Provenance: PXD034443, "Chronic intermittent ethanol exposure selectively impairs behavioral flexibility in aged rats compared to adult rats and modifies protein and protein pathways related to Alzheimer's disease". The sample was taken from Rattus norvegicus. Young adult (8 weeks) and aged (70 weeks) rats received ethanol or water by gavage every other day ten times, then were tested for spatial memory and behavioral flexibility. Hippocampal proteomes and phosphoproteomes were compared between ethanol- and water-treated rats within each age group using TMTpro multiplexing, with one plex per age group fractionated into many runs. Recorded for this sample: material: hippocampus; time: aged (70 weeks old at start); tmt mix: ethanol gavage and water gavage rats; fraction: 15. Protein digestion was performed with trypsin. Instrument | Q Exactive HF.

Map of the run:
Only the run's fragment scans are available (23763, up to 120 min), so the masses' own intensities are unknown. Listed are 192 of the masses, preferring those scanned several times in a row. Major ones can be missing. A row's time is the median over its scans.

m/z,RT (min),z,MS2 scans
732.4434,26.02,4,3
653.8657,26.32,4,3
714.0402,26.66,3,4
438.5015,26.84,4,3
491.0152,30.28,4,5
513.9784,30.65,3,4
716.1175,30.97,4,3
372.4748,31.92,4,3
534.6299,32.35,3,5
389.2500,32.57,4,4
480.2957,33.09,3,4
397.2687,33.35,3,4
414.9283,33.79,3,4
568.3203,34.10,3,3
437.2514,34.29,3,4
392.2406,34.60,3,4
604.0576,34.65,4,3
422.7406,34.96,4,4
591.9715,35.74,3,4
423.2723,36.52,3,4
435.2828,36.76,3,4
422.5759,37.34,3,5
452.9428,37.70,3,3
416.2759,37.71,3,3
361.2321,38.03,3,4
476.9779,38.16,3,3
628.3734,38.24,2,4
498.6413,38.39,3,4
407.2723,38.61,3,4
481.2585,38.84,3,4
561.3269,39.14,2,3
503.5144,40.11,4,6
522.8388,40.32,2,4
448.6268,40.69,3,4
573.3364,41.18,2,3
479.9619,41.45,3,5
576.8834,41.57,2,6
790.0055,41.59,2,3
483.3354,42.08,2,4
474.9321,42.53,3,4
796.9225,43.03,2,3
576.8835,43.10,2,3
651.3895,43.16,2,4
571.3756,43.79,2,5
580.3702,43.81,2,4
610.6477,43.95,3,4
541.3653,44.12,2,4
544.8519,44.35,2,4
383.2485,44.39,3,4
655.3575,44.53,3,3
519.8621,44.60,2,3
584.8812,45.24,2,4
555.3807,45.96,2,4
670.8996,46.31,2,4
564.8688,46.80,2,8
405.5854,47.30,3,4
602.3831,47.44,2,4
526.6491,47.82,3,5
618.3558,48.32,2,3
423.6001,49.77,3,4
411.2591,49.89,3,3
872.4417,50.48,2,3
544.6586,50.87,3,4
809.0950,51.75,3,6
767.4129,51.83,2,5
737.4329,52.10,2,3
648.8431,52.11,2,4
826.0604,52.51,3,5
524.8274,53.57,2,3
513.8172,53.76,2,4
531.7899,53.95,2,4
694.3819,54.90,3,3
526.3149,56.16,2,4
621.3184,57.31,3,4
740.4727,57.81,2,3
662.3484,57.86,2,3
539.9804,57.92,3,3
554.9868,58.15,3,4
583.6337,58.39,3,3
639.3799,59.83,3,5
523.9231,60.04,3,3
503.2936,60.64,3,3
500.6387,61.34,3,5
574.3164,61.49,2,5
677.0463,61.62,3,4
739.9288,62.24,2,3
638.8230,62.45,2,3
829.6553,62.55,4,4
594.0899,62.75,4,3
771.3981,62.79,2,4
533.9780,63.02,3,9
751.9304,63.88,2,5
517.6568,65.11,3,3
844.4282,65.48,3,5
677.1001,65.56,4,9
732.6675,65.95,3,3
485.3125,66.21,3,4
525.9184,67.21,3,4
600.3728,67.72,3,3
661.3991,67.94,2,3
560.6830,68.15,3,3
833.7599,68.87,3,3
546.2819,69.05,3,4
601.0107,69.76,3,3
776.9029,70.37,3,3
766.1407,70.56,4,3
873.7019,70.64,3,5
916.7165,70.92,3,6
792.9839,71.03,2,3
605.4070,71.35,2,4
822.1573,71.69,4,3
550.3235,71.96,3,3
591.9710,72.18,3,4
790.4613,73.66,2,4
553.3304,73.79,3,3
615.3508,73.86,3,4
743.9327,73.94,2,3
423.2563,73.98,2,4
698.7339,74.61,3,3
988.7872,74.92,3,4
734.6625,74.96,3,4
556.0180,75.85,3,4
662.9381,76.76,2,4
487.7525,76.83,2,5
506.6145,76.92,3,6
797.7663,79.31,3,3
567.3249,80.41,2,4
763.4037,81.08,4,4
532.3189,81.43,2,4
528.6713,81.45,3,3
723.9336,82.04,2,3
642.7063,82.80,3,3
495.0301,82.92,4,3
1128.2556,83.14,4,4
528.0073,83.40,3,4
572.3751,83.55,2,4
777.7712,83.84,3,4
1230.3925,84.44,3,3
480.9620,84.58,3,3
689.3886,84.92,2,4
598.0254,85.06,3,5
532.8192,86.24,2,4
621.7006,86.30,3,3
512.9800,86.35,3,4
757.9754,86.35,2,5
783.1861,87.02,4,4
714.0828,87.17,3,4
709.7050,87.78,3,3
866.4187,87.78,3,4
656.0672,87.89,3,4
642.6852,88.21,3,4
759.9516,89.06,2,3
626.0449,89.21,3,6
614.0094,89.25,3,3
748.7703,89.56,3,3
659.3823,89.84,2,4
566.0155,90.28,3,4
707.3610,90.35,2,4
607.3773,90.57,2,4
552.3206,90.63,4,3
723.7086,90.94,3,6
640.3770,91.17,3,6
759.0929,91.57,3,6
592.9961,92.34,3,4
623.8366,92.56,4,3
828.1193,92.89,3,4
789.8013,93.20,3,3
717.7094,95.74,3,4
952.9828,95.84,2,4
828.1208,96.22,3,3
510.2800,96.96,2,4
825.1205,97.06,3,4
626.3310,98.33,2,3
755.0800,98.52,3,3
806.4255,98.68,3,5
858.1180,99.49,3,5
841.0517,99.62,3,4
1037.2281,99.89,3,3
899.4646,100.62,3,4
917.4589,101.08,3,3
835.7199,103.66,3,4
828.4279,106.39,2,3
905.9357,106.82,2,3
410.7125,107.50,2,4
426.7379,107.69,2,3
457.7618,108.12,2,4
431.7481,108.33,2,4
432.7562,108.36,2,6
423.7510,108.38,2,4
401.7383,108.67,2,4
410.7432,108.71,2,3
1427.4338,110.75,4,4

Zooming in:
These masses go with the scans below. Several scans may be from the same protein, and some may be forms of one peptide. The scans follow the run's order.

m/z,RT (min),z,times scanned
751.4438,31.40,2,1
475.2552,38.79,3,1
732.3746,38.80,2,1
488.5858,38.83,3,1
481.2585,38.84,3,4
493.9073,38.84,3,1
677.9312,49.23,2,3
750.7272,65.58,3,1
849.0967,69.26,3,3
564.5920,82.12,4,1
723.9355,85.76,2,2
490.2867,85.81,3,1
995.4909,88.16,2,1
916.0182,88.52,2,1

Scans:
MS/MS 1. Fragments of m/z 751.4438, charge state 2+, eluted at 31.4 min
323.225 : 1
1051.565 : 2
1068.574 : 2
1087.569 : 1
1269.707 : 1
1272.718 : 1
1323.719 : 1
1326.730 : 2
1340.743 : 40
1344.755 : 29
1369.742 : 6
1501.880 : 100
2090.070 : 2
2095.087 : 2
Match: no reliable match

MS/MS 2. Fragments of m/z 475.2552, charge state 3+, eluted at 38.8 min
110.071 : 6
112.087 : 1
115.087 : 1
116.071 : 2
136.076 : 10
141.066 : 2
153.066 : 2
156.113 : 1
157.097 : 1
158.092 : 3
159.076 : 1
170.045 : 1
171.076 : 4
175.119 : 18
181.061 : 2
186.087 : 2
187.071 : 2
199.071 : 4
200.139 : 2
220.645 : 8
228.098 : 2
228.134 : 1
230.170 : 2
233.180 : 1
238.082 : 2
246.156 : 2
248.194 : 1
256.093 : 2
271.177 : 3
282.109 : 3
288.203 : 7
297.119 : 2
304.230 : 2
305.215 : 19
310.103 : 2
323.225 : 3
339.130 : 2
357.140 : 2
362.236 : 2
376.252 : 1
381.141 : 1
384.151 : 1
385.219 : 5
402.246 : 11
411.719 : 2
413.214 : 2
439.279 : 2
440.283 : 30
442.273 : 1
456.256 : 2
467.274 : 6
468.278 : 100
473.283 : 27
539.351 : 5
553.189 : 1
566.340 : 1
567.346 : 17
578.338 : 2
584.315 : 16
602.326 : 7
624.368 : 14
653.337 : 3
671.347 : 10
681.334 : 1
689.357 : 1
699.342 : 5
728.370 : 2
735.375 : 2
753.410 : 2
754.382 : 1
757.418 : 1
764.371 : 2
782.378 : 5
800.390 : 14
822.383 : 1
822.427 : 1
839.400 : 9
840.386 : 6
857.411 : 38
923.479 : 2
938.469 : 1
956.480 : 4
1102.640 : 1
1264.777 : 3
Match: [+304.2071]-YVGES[-18.0106]EANIR
Conf.: 90%
Source protein: Vesicle-fusing ATPase (Nsf, Q9QUL6)
Marked peaks:
- 468.278: b1
- 857.411: y8
- 440.283: a1
- 473.283: y4
- 305.215: intact tag
- 175.119: y1
- 567.346: b2
- 584.315: y5-18
- 624.368: b3
- 800.390: y7
- 402.246: y3
- 136.076: immonium Y
- 671.347: y6
- 839.400: y8-18
- 288.203: y2
- 602.326: y5
- 840.386: y8-17
- 539.351: a2
- 782.378: y7-18
- 385.219: y3-17
- 199.071: int(ES[-18.0106])
- 956.480: y9
- 171.076: int(ES[-18.0106]-28)
- 158.092: y1-17
- 271.177: y2-17
- 653.337: y6-18
- 186.087: int(AN)
- 238.082: int(GES[-18.0106]-18)
- 256.093: int(GES[-18.0106])
- 200.139: int(NI-28)
- 187.071: int(GE)
- 456.256: y4-17
- 753.410: b4
- 181.061: int(ES[-18.0106]-18)
- 938.469: y9-18
- 112.087: immonium R-17
- 822.427: b5
- 159.076: int(GE-28)
- 228.134: int(NI)
- 384.151: int(S[-18.0106]EAN)
- 157.097: int(VG)

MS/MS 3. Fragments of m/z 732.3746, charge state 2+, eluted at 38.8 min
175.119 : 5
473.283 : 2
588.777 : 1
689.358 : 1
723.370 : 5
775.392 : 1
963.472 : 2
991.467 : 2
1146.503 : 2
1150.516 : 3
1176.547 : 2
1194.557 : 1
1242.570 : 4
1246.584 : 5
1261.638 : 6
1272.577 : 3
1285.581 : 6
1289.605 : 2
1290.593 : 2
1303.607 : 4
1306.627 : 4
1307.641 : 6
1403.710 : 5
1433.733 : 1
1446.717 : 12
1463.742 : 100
Match: [+304.2071]-YVGESEANIR + a sodium ion in place of a proton (+21.982 Da) (site open)
Conf.: 40%
Source protein: Vesicle-fusing ATPase (Nsf, Q9QUL6), if the peptide is right
Marked peaks:
- 1463.742: p
- 175.119: y1
- 723.370: p-18^2+
- 473.283: y4
- 1176.547: b8
- 963.472: a6
- 991.467: b6
- 689.358: y6
- 775.392: b4

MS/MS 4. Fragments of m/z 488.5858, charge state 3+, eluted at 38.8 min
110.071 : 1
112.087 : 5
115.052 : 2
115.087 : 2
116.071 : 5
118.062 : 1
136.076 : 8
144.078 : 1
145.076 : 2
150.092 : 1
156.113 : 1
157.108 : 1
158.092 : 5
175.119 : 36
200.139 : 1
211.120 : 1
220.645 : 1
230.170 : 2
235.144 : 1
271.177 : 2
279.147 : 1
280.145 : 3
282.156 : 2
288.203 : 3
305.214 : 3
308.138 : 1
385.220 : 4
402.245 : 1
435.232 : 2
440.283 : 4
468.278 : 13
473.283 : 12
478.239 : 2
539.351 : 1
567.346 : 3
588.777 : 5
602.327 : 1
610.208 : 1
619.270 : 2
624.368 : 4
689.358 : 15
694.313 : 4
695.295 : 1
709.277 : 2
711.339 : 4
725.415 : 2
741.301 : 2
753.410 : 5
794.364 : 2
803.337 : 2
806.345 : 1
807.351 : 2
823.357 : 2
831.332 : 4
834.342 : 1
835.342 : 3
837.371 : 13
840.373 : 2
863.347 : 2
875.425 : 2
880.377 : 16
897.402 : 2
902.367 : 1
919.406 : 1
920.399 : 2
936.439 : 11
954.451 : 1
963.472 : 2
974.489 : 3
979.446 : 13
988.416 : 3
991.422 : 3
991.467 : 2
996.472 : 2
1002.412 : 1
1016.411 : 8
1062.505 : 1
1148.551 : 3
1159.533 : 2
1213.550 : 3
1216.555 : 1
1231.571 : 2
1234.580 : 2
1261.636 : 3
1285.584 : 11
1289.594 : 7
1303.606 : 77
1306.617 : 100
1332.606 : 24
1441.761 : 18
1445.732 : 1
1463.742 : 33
Compared with scan 2, this peptide measures about 39.99 Da heavier. The peaks in common include that scan's b1, b2, b3, y1, y2, y3, y4 and y5. Moved by the same mass: scan 2's y8 to 897.402, y9 to 996.472.
Match: [+304.2071]-YVGESEANIR + a sodium ion in place of a proton (+21.982 Da) (site open)
Conf.: 90%
Source protein: Vesicle-fusing ATPase (Nsf, Q9QUL6)
Marked peaks:
- 175.119: y1
- 1463.742: p
- 880.377: y8-17
- 689.358: y6
- 468.278: b1
- 979.446: y9-17
- 473.283: y4
- 136.076: immonium Y
- 112.087: immonium R-17
- 158.092: y1-17
- 440.283: a1
- 624.368: b3
- 385.220: y3-17
- 305.214: intact tag
- 288.203: y2
- 567.346: b2
- 991.467: b6
- 271.177: y2-17
- 996.472: y9
- 823.357: y7-17
- 963.472: a6
- 897.402: y8
- 602.327: y5
- 402.245: y3
- 539.351: a2
- 157.108: y1-18
- 1062.505: b7

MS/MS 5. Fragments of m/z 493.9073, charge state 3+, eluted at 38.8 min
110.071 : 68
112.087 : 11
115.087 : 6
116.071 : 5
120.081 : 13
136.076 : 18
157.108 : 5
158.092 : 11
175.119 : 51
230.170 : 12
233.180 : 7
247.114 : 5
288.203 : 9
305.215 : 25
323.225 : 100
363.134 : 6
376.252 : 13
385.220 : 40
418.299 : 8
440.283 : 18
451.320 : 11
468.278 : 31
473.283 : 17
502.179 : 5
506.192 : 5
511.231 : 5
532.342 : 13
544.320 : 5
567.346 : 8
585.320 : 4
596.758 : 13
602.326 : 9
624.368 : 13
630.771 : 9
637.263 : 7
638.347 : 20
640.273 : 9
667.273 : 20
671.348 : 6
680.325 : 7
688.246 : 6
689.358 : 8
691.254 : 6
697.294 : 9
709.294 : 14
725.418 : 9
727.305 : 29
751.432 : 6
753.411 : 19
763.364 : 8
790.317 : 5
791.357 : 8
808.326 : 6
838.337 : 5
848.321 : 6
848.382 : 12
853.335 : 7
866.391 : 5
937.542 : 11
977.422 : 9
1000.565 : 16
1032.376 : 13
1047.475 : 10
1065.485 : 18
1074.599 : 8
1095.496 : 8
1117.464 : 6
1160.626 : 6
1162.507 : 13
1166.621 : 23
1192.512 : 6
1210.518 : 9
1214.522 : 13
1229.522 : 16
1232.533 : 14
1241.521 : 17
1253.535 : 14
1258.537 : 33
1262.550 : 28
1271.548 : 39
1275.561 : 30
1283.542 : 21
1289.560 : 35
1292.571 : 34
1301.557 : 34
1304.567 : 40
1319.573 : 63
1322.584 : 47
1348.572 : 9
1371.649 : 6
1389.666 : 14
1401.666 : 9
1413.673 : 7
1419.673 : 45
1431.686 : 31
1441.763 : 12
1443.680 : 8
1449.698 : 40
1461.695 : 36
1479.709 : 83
Compared with scan 4, the neutral mass is about 15.96 Da heavier. Recurring here: scan 4's b1, b2, b3, y1, y2 and y4.
Match: [+304.2071]-YVGESEANIR, carrying a calcium ion in place of two protons (+37.947 Da) at an undetermined site
Conf.: 90%
Source protein: Vesicle-fusing ATPase (Nsf, Q9QUL6)
Marked peaks:
- 1479.709: p
- 175.119: y1
- 385.220: y3-17
- 468.278: b1
- 727.305: y6
- 305.215: intact tag
- 753.411: b4
- 136.076: immonium Y
- 440.283: a1
- 473.283: y4
- 709.294: y6-18
- 624.368: b3
- 112.087: immonium R-17
- 158.092: y1-17
- 288.203: y2
- 725.418: a4
- 640.273: y5
- 567.346: b2
- 1192.512: b8
- 157.108: y1-18
- 838.337: y7-18

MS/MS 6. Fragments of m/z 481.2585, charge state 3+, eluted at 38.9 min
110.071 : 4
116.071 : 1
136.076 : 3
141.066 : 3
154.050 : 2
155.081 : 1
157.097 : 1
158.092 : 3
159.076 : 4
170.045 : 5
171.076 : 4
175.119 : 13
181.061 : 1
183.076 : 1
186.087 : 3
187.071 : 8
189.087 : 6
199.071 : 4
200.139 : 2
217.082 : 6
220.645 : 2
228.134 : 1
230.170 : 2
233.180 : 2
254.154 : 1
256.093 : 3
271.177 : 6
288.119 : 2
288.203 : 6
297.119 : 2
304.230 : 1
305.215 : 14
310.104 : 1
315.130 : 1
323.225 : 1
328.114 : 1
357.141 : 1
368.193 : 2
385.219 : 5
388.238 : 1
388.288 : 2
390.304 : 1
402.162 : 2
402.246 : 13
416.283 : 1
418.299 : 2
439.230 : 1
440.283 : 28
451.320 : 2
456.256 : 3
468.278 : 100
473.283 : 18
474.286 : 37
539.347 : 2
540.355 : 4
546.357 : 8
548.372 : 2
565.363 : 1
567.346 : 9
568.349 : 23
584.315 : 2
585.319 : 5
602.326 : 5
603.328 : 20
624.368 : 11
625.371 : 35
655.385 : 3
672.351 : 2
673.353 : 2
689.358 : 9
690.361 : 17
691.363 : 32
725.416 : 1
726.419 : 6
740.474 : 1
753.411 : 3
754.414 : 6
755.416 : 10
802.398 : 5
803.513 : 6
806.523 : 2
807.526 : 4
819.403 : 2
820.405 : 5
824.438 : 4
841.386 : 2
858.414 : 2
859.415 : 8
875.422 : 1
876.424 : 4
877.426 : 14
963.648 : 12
Compared with scan 2, this peptide measures about 18.01 Da heavier. Recurring here: scan 2's b2, b3, b4, y1, y2, y3, y4 and y5. Shifted by that mass: scan 2's y6 to 689.358, y8 to 875.422.
Match: [+304.2071]-YVGESEANIR
Conf.: 99%
Source protein: Vesicle-fusing ATPase (Nsf, Q9QUL6)
Marked peaks:
- 468.278: b1
- 440.283: a1
- 473.283: y4
- 305.215: intact tag
- 175.119: y1
- 402.246: y3
- 624.368: b3
- 567.346: b2
- 689.358: y6
- 288.203: y2
- 271.177: y2-17
- 385.219: y3-17
- 602.326: y5
- 136.076: immonium Y
- 753.411: b4
- 456.256: y4-17
- 158.092: y1-17
- 402.162: int(SEAN)
- 297.119: int(EAN-18)
- 539.347: a2
- 288.119: int(SEA)
- 584.315: y5-18
- 315.130: int(EAN)
- 725.416: a4
- 875.422: y8

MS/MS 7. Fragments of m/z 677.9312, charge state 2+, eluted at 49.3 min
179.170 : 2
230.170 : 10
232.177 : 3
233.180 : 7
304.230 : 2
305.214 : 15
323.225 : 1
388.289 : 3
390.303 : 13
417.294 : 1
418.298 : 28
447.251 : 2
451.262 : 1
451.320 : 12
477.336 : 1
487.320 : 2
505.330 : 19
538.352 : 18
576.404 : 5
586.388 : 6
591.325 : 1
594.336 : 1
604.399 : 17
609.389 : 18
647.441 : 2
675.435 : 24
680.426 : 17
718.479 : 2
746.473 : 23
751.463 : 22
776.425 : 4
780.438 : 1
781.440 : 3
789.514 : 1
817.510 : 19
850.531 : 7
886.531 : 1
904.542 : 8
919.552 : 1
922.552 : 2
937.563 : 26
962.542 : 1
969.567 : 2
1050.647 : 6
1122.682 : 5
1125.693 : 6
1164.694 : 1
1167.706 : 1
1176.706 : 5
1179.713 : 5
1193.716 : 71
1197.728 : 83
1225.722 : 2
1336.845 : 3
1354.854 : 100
Match: [+304.2071]-ISVAAASK[+304.2071]
Conf.: 99%
Source protein: Proteasome subunit beta type-5 (Psmb5, P28075)
Marked peaks:
- 1354.854: p
- 418.298: b1
- 937.563: y7
- 675.435: b4
- 746.473: b5
- 751.463: y5
- 505.330: b2
- 817.510: b6
- 538.352: y2
- 609.389: y3
- 680.426: y4
- 604.399: b3
- 305.214: intact tag
- 390.303: a1
- 451.320: y1
- 904.542: b7
- 850.531: y6
- 586.388: b3-18
- 576.404: a3
- 487.320: b2-18
- 718.479: a5
- 647.441: a4
- 789.514: a6
- 919.552: y7-18
- 477.336: a2
- 886.531: b7-18

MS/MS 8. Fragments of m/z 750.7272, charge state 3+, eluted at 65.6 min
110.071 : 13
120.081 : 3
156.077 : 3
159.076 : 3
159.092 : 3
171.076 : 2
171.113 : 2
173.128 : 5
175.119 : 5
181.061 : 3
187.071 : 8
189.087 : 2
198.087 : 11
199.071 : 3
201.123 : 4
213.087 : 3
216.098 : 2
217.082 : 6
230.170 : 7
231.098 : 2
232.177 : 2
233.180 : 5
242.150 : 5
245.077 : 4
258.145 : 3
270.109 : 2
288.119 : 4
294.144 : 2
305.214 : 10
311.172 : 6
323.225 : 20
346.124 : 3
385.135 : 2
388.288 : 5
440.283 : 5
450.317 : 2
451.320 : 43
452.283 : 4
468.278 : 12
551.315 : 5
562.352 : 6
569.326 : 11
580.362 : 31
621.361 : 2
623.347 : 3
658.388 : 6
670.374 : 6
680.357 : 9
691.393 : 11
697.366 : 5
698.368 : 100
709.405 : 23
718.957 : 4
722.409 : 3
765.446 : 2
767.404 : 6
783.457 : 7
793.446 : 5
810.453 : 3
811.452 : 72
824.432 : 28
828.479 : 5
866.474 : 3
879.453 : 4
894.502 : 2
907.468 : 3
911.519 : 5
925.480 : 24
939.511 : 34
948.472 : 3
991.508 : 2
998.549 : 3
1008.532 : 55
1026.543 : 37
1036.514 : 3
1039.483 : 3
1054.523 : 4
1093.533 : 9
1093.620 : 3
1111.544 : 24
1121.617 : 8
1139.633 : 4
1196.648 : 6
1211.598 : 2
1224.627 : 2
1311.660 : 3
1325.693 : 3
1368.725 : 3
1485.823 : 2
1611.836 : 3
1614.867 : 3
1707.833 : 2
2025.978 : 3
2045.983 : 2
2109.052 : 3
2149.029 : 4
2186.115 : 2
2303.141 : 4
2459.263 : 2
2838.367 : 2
Match: [+304.2071]-YTELQSLGETDEEK[+304.2071]
Conf.: 99%
Source protein: Small ribosomal subunit protein mS23 (Mrps23, D3ZIN7)
Marked peaks:
- 698.368: b3
- 811.452: b4
- 1008.532: b6-18
- 451.320: y1
- 1026.543: b6
- 939.511: b5
- 580.362: y2
- 824.432: y4
- 1111.544: y7
- 925.480: y5
- 709.405: y3
- 468.278: b1
- 691.393: y3-18
- 198.087: int(QS-18)
- 569.326: b2
- 305.214: intact tag
- 1093.533: y7-18
- 680.357: b3-18
- 1121.617: b7-18
- 187.071: int(GE)
- 783.457: a4
- 217.082: int(TD)
- 1196.648: b8
- 670.374: a3
- 562.352: y2-18
- 793.446: b4-18
- 242.150: int(LQ)
- 173.128: int(SL-28)
- 440.283: a1
- 551.315: b2-18
- 911.519: a5
- 1054.523: y6
- 1139.633: b7
- 201.123: int(SL)
- 245.077: int(DE)
- 288.119: int(GET)
- 907.468: y5-18
- 199.071: int(TD-18)
- 1036.514: y6-18
- 346.124: int(ETD)
- 159.076: int(GE-28)
- 1325.693: b9
- 998.549: a6
- 258.145: int(SLG)
- 213.087: int(TE-18)
- 1311.660: y9
- 216.098: int(QS)
- 189.087: int(TD-28)
- 1224.627: y8
- 270.109: int(GET-18)
- 231.098: int(TE)
- 171.113: int(LG)

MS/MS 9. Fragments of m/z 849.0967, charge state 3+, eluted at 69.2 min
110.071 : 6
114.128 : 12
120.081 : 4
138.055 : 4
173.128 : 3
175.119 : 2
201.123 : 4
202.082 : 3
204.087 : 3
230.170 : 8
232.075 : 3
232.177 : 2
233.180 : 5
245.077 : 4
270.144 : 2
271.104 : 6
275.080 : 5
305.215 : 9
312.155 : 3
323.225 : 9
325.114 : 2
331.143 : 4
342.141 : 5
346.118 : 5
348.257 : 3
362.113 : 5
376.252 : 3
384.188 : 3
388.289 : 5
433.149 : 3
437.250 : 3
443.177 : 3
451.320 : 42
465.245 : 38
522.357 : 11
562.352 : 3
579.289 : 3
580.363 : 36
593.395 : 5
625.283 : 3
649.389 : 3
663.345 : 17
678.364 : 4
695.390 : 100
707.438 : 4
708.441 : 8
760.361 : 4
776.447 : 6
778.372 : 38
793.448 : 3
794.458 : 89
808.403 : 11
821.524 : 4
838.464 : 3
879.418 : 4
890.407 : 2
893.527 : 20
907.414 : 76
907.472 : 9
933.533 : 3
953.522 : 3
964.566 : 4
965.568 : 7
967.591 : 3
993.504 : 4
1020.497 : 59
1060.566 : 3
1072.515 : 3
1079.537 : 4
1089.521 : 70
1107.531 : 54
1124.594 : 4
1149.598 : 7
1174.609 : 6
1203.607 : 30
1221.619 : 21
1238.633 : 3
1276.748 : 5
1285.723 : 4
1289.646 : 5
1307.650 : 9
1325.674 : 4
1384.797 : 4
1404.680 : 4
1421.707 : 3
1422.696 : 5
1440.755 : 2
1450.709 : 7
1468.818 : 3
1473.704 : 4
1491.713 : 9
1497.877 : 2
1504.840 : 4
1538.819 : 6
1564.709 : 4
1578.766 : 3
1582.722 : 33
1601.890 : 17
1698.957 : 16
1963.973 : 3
Match: [+304.2071]-C[+57.0215]PTDELSLSNC[+57.0215]AVVN[+0.9840]EK[+304.2071]
Conf.: 99%
Source protein: Vesicle-fusing ATPase (Nsf, Q9QUL6)
Marked peaks:
- 695.390: y3
- 794.458: y4
- 907.414: b5
- 1089.521: b7-18
- 1020.497: b6
- 1107.531: b7
- 451.320: y1
- 778.372: b4
- 465.245: b1
- 580.363: y2
- 1221.619: y8-17
- 893.527: y5
- 663.345: b3
- 1307.650: b9
- 305.215: intact tag
- 776.447: y4-18
- 1289.646: b9-18
- 346.118: int(NC[+57.0215]A)
- 275.080: int(NC[+57.0215])
- 362.113: int(SNC[+57.0215])
- 879.418: a5
- 964.566: y6
- 1079.537: a7
- 1325.674: y9
- 678.364: y3-17
- 1124.594: y7
- 245.077: int(DE)
- 760.361: b4-18
- 331.143: int(C[+57.0215]AV)
- 201.123: int(LS)
- 562.352: y2-18
- 232.075: int(C[+57.0215]A)
- 443.177: int(PTDE)
- 1238.633: y8
- 173.128: int(LS-28)
- 437.250: a1
- 202.082: int(SN)
- 433.149: int(SNC[+57.0215]A)

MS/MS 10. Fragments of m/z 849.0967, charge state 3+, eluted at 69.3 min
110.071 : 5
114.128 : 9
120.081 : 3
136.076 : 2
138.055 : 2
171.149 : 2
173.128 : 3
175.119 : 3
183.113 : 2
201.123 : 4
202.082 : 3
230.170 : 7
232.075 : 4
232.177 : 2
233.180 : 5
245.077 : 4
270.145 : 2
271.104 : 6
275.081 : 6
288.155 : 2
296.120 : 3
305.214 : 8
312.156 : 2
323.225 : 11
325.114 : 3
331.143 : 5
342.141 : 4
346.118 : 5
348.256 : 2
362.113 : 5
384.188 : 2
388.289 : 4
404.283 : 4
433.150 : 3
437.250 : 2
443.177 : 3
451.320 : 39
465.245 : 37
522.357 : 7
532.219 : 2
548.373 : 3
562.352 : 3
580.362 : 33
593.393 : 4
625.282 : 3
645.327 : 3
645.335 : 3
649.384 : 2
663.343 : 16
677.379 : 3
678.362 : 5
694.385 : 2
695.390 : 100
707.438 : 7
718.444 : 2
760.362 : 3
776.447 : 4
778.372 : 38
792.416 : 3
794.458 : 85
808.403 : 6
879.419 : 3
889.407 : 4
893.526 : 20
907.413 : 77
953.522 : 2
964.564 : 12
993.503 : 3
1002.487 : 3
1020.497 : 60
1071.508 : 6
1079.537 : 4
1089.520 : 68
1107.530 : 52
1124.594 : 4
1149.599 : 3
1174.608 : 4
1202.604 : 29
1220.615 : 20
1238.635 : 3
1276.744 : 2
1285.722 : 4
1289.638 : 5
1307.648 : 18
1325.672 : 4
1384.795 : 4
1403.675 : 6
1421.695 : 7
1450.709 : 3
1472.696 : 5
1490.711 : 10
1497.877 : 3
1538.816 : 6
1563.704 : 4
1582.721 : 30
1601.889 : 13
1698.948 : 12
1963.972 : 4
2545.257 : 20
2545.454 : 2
Same precursor as scan 9 and at about the same time. Recurring here: that scan's y2, y3, y4, y5, y6, y7, y8 and y9.
Match: [+304.2071]-C[+57.0215]PTDELSLSNC[+57.0215]AVVN[+0.9840]EK[+304.2071]
Conf.: 99%
Source protein: Vesicle-fusing ATPase (Nsf, Q9QUL6)
Marked peaks:
- 695.390: y3
- 794.458: y4
- 907.413: b5
- 1089.520: b7-18
- 1020.497: b6
- 1107.530: b7
- 451.320: y1
- 778.372: b4
- 465.245: b1
- 580.362: y2
- 1202.604: b8-18
- 1220.615: b8
- 893.526: y5
- 1307.648: b9
- 663.343: b3
- 964.564: y6
- 305.214: intact tag
- 1421.695: b10
- 275.081: int(NC[+57.0215])
- 1403.675: b10-18
- 1289.638: b9-18
- 346.118: int(NC[+57.0215]A)
- 362.113: int(SNC[+57.0215])
- 331.143: int(C[+57.0215]AV)
- 678.362: y3-17
- 776.447: y4-18
- 201.123: int(LS)
- 1124.594: y7
- 889.407: b5-18
- 1563.704: b11-18
- 245.077: int(DE)
- 1325.672: y9
- 232.075: int(C[+57.0215]A)
- 1079.537: a7
- 1002.487: b6-18
- 760.362: b4-18
- 443.177: int(PTDE)
- 433.150: int(SNC[+57.0215]A)
- 562.352: y2-18
- 202.082: int(SN)
- 1238.635: y8
- 879.419: a5
- 173.128: int(LS-28)
- 677.379: y3-18
- 645.335: b3-18
- 437.250: a1
- 270.145: int(SLS-18)
- 183.113: int(LS-18)
- 288.155: int(SLS)

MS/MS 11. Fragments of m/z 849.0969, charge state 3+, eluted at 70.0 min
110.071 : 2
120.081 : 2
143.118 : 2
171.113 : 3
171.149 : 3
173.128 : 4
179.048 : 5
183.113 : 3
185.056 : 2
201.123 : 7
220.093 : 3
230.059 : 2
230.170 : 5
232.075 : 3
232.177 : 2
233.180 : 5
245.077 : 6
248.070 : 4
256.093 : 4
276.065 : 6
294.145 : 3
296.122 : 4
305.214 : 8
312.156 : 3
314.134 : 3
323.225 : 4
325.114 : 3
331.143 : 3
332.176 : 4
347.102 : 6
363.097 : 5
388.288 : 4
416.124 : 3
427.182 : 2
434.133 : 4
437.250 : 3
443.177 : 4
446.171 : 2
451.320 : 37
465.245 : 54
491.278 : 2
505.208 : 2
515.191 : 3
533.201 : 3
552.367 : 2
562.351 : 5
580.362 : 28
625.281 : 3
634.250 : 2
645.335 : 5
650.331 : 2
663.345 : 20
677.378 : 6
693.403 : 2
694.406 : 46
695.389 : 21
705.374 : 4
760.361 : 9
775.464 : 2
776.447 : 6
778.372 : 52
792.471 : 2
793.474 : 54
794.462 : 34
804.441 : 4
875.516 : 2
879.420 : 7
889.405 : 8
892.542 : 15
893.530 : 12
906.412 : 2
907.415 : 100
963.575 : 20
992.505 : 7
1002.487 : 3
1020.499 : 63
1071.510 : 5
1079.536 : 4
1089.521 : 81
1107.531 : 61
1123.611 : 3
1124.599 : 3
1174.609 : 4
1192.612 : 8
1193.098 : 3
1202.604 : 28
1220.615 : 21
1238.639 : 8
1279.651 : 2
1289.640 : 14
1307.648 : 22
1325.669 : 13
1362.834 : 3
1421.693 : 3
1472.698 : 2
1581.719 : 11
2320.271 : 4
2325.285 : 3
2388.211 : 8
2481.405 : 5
Same precursor as scan 9. A modification may sit on another residue here, which would move the fragments between the two sites. Recurring here: scan 9's b5, b6, b7, b9, y1, y2, y8 and y9.
Match: [+304.2071]-C[+57.0215]PTDELSLSN[+0.9840]C[+57.0215]AVVNEK[+304.2071]
Conf.: 95%
Source protein: Vesicle-fusing ATPase (Nsf, Q9QUL6)
Marked peaks:
- 907.415: b5
- 1089.521: b7-18
- 1020.499: b6
- 1107.531: b7
- 465.245: b1
- 793.474: y4
- 778.372: b4
- 694.406: y3
- 451.320: y1
- 1202.604: b8-18
- 580.362: y2
- 1307.648: b9
- 1220.615: b8
- 663.345: b3
- 963.575: y6
- 892.542: y5
- 1289.640: b9-18
- 1325.669: y9
- 760.361: b4-18
- 1238.639: y8
- 889.405: b5-18
- 305.214: intact tag
- 201.123: int(LS)
- 992.505: y15^2+
- 879.420: a5
- 245.077: int(DE)
- 677.378: y3-17
- 276.065: int(N[+0.9840]C[+57.0215])
- 347.102: int(N[+0.9840]C[+57.0215]A)
- 776.447: y4-17
- 363.097: int(SN[+0.9840]C[+57.0215])
- 562.351: y2-18
- 645.335: b3-18
- 434.133: int(SN[+0.9840]C[+57.0215]A)
- 443.177: int(PTDE)
- 1079.536: a7
- 248.070: int(N[+0.9840]C[+57.0215]-28)
- 173.128: int(LS-28)
- 296.122: int(PTD-18)
- 437.250: a1
- 1002.487: b6-18
- 314.134: int(PTD)
- 171.113: int(AV)
- 1123.611: y7
- 232.075: int(C[+57.0215]A)
- 183.113: int(LS-18)
- 331.143: int(C[+57.0215]AV)
- 143.118: int(AV-28)
- 446.171: int(N[+0.9840]C[+57.0215]AV)
- 875.516: y5-17
- 775.464: y4-18
- 1279.651: a9

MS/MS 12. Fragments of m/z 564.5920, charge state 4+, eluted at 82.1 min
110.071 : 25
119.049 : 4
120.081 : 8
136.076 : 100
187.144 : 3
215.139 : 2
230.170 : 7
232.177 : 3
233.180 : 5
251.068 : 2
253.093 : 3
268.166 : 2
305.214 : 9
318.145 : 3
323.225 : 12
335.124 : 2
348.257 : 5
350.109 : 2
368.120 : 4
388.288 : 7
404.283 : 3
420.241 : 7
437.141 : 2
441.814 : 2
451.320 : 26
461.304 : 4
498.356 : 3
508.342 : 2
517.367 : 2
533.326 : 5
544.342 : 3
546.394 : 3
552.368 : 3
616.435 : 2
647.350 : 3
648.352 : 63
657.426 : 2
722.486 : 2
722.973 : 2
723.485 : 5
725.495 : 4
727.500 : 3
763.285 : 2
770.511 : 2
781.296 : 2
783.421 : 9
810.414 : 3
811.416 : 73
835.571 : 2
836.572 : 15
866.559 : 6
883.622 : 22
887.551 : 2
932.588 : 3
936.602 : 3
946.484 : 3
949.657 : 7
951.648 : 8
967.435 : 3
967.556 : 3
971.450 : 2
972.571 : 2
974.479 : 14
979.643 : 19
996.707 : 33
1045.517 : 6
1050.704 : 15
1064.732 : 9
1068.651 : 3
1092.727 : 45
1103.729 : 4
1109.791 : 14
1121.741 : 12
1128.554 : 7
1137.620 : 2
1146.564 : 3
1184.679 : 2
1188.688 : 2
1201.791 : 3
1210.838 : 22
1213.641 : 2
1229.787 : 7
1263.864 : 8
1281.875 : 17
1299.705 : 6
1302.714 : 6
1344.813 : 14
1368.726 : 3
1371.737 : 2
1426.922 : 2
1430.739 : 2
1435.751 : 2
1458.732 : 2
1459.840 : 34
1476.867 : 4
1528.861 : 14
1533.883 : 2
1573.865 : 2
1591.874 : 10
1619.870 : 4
Match: [+304.2071]-DLDYYATLLK[+304.2071]K[+304.2071]
Conf.: 99%
Source protein: AP-1 complex subunit beta-1 (Ap1b1, P52303)
Marked peaks:
- 136.076: immonium Y
- 811.416: b4
- 648.352: b3
- 996.707: y3
- 451.320: y1
- 1210.838: y5
- 883.622: y2
- 1281.875: y6
- 1109.791: y4
- 974.479: b5
- 783.421: a4
- 305.214: intact tag
- 1263.864: y6-18
- 420.241: b1
- 1128.554: b7-18
- 1045.517: b6
- 533.326: b2
- 187.144: int(TL-28)
- 1146.564: b7
- 404.283: y5^3+
- 546.394: int(LK[+304.2071])
- 946.484: a5
- 1426.922: y7-18
- 722.973: y7^2+
- 215.139: int(TL)

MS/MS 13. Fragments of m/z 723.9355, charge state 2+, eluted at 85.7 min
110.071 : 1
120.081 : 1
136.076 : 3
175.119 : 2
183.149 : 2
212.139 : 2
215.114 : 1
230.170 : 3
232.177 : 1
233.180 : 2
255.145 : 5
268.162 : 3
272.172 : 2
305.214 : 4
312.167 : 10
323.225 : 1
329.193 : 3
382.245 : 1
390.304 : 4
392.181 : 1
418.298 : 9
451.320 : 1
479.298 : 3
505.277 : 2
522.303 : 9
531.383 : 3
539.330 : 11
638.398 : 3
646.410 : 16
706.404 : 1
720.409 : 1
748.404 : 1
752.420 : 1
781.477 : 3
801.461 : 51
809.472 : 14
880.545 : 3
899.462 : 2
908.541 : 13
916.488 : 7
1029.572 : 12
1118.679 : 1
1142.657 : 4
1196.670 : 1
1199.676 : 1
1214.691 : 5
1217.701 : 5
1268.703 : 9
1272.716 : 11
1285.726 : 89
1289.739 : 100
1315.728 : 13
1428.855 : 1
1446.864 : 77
Match: [+304.2071]-LLDYVPIGPR
Conf.: 99%
Source protein: Vesicle-fusing ATPase (Nsf, Q9QUL6)
Marked peaks:
- 1446.864: p
- 801.461: y7
- 646.410: b3
- 809.472: b4
- 908.541: b5
- 1029.572: y9
- 539.330: y5
- 312.167: y3-17
- 522.303: y5-17
- 418.298: b1
- 916.488: y8
- 255.145: y2-17
- 305.214: intact tag
- 390.304: a1
- 329.193: y3
- 638.398: y6
- 531.383: b2
- 880.545: a5
- 136.076: immonium Y
- 781.477: a4
- 175.119: y1
- 899.462: y8-17
- 272.172: y2
- 392.181: int(LDY)
- 1118.679: b7

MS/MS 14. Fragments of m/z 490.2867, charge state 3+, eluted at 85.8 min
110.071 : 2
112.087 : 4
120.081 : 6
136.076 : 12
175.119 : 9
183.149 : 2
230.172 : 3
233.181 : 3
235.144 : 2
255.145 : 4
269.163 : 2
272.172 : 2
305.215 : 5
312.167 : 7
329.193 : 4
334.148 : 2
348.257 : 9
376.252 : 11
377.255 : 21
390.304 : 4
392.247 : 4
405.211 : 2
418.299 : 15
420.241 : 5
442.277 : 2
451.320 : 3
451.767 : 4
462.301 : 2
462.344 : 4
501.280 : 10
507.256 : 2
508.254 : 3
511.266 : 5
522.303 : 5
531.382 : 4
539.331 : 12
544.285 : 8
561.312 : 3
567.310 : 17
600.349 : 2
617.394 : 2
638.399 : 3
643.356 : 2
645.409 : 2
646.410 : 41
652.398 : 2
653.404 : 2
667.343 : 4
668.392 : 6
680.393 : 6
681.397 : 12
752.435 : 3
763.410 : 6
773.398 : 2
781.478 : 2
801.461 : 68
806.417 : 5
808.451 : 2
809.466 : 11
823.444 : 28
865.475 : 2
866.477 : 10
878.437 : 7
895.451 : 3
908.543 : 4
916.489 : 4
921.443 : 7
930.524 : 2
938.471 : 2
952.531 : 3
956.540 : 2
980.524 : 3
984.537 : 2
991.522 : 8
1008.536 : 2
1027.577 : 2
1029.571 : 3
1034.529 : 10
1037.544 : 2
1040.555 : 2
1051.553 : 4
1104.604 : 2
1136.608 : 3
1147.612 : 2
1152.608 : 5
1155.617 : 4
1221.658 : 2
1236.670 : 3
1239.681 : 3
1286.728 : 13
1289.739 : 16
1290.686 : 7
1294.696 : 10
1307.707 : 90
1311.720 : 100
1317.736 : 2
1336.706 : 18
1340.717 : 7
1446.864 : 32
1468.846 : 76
Against scan 13, the neutral mass is about 21.98 Da heavier. Shared peaks include that scan's b1, b2, y1, y2, y3, y5, y6 and y7. Moved by the same mass: that scan's b3 to 668.392, b5 to 930.524, y8 to 938.471, y9 to 1051.553.
Match: [+304.2071]-LLDYVPIGPR and a sodium ion in place of a proton (+21.982 Da), position not fixed by the fragments
Conf.: 90%
Source protein: Vesicle-fusing ATPase (Nsf, Q9QUL6)
Marked peaks:
- 1468.846: p
- 801.461: y7
- 418.299: b1
- 539.331: y5
- 136.076: immonium Y
- 1034.529: y9-17
- 175.119: y1
- 921.443: y8-17
- 312.167: y3-17
- 668.392: b3
- 305.215: intact tag
- 522.303: y5-17
- 531.382: b2
- 112.087: immonium R-17
- 255.145: y2-17
- 329.193: y3
- 1051.553: y9
- 390.304: a1
- 638.399: y6
- 930.524: b5
- 272.172: y2
- 442.277: y4
- 1027.577: b6
- 938.471: y8

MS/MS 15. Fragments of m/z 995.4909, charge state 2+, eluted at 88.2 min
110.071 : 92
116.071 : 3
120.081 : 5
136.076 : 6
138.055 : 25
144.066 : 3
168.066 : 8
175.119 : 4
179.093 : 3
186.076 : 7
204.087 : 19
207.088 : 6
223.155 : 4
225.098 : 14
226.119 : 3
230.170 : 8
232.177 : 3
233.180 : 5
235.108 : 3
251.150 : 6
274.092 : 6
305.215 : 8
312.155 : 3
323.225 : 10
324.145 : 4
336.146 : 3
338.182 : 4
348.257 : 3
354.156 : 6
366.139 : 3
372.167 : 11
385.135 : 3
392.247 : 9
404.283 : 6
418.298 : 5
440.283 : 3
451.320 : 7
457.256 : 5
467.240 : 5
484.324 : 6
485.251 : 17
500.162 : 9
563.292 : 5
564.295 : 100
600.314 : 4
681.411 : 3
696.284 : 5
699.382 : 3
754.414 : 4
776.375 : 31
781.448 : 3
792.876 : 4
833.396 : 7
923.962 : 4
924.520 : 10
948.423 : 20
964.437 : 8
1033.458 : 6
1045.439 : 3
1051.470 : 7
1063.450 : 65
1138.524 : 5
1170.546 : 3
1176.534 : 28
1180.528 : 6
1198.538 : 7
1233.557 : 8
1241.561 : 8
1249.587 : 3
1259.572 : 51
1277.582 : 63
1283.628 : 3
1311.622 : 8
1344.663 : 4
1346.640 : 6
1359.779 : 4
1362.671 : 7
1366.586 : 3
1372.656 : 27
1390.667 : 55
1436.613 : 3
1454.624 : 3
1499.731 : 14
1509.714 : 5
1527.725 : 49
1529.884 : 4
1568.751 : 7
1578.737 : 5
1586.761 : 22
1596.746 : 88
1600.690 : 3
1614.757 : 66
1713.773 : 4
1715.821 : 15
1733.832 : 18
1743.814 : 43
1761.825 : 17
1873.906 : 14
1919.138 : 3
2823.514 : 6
Match: [+304.2071]-SGDPDGDDLTLHSFLP
Conf.: 99%
Source protein: Selectin P ligand (Selplg, A0A8I6A4X3)
Marked peaks:
- 564.295: b3
- 110.071: immonium H
- 1596.746: b13-18
- 1614.757: b13
- 1063.450: b8
- 1277.582: b10
- 1390.667: b11
- 1259.572: b10-18
- 1527.725: b12
- 1743.814: b14-18
- 776.375: b5
- 1176.534: b9
- 1372.656: b11-18
- 1586.761: a13
- 948.423: b7
- 1733.832: a14
- 1761.825: b14
- 485.251: int(LHSF)
- 225.098: int(HS)
- 1499.731: a12
- 372.167: int(HSF)
- 392.247: b1
- 500.162: int(PDGDD)
- 305.215: intact tag
- 1311.622: y12-18
- 1362.671: a11
- 833.396: b6
- 207.088: int(HS-18)
- 354.156: int(HSF-18)
- 251.150: int(LH)
- 120.081: immonium F
- 1509.714: b12-18
- 600.314: y5
- 338.182: int(LHS)
- 223.155: int(LH-28)
- 1249.587: a10
- 116.071: y1
- 235.108: int(SF)
- 385.135: int(GDPD)
- 1045.439: b8-18

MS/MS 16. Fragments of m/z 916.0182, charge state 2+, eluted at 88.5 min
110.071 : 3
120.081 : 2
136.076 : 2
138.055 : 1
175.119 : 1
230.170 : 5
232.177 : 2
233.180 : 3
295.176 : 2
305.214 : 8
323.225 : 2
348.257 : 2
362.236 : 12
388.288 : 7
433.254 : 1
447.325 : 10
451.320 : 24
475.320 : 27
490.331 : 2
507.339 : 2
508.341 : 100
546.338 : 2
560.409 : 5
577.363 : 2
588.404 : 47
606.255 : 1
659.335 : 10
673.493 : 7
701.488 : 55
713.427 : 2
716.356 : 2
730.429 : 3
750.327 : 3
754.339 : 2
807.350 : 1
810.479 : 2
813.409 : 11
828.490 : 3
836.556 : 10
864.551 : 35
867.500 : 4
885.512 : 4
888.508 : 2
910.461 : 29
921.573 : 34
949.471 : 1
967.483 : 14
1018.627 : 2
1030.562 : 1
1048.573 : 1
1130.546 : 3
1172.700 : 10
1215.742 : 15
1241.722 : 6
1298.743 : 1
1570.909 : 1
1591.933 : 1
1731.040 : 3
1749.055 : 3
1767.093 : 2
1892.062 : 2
Match: [+304.2071]-GILLYGPPGC[+47.9847]GK[+304.2071]
Conf.: 90%
Source protein: Vesicle-fusing ATPase (Nsf, Q9QUL6)
Marked peaks:
- 508.341: y2
- 701.488: b4
- 588.404: b3
- 864.551: b5
- 921.573: b6
- 910.461: y6
- 475.320: b2
- 451.320: y1
- 967.483: y7
- 362.236: b1
- 813.409: y5
- 659.335: y3
- 1172.700: b9
- 447.325: a2
- 836.556: a5
- 305.214: intact tag
- 673.493: a4
- 560.409: a3
- 1130.546: y8
- 1018.627: b7
- 716.356: y4
- 136.076: immonium Y
- 490.331: y2-18

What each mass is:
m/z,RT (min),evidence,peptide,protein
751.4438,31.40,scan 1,no label,-
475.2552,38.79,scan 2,[+304.2071]-YVGES[-18.0106]EANIR,Nsf
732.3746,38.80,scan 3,"[+304.2071]-YVGESEANIR and a sodium ion in place of a proton (+21.982 Da), position not fixed by the fragments (only a guess)","Nsf, if the peptide is right"
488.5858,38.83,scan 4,[+304.2071]-YVGESEANIR + a sodium ion in place of a proton (+21.982 Da) (site open),Nsf
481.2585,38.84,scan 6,[+304.2071]-YVGESEANIR,Nsf
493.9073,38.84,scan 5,[+304.2071]-YVGESEANIR with a calcium ion in place of two protons (+37.947 Da); the site is not settled,Nsf
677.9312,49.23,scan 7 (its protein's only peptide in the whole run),[+304.2071]-ISVAAASK[+304.2071],Psmb5 (rests on one peptide)
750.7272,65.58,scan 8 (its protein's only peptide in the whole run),[+304.2071]-YTELQSLGETDEEK[+304.2071],Mrps23 (rests on one peptide)
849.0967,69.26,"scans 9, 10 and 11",[+304.2071]-C[+57.0215]PTDELSLSNC[+57.0215]AVVN[+0.9840]EK[+304.2071],Nsf
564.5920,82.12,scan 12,[+304.2071]-DLDYYATLLK[+304.2071]K[+304.2071],Ap1b1
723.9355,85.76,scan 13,[+304.2071]-LLDYVPIGPR,Nsf
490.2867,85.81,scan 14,"[+304.2071]-LLDYVPIGPR plus a sodium ion in place of a proton (+21.982 Da), site not determined",Nsf
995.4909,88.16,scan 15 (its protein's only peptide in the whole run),[+304.2071]-SGDPDGDDLTLHSFLP,Selplg (rests on one peptide)
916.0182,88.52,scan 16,[+304.2071]-GILLYGPPGC[+47.9847]GK[+304.2071],Nsf

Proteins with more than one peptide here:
- Scans 2, 4, 5, 6, 9, 10, 11, 13, 14 and 16: 4 peptides of Vesicle-fusing ATPase (Nsf, Q9QUL6). These scans cover residues 11-27, 255-266, 294-303 and 608-617 of its 744 residues. Scan 3 may belong here too.